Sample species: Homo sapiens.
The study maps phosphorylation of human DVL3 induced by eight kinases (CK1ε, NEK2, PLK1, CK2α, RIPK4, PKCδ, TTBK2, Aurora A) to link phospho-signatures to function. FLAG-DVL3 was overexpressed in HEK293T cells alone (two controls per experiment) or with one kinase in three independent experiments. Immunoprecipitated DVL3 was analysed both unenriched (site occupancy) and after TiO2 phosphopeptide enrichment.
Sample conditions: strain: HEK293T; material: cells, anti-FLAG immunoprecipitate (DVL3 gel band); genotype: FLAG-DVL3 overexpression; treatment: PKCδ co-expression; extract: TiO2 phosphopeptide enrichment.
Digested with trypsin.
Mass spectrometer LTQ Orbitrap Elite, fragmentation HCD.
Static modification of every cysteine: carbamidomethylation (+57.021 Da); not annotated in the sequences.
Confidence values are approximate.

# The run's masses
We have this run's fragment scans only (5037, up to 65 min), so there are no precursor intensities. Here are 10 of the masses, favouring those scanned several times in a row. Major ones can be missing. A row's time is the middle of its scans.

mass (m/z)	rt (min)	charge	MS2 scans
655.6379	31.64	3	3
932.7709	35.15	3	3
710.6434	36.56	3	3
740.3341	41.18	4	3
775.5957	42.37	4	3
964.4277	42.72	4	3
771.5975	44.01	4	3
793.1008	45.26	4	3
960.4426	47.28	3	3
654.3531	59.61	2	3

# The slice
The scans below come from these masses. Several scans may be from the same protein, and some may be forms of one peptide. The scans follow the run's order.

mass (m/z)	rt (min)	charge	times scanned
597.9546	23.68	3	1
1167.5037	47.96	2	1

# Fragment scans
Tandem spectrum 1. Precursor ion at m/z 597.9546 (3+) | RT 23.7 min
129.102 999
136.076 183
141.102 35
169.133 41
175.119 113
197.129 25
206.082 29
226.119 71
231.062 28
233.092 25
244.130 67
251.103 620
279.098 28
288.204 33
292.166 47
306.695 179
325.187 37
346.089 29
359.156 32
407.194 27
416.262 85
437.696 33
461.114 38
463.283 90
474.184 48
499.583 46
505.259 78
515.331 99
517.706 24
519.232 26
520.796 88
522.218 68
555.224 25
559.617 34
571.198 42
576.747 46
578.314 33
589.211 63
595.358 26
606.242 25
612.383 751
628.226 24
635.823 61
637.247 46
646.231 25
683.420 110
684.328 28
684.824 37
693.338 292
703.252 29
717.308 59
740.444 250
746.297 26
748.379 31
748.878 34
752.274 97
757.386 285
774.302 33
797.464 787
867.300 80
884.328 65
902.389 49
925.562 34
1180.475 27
Interpreted peaks: none made
Likeliest peptide: not identified

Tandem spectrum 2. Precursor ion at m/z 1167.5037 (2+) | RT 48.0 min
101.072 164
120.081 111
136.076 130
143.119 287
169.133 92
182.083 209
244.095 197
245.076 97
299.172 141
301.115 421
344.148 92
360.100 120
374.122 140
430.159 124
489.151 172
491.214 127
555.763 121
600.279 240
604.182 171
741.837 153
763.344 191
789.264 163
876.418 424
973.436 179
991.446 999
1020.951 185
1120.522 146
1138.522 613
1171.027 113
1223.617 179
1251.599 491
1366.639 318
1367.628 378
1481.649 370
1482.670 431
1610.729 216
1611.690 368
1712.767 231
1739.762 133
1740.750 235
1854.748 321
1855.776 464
Interpreted peaks:
immonium Q	101.07
immonium F	120.08
immonium Y	136.08
y1	182.08
internal DQ	244.10
internal DE	245.08
internal QGI	299.17
internal DQG	301.12
internal LDD	344.15
internal DEE	374.12
internal EDQG	430.16
internal DDEE	489.15
internal DFLD	491.21
b5	600.28
b6	763.34
b7	876.42
b8-H2O	973.44
b8	991.45
b9-H2O	1120.52
b9	1138.52
a10	1223.62
b10	1251.60
b11	1366.64
b12	1481.65
b13	1610.73
b14	1739.76
b15	1854.75
Likeliest peptide: EAQRDYLDFLDDEEDQGIY - 0.99

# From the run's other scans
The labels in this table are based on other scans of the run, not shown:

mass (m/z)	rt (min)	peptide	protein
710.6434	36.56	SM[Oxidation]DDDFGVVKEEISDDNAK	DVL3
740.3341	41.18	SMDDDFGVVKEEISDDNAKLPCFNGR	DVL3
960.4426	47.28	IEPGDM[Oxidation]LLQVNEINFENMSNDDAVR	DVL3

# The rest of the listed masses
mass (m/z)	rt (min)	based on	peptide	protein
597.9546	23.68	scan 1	not assigned	-
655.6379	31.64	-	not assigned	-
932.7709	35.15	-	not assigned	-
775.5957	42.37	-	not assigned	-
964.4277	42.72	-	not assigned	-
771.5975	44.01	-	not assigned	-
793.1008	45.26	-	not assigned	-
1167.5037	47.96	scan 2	EAQRDYLDFLDDEEDQGIY	MCM3
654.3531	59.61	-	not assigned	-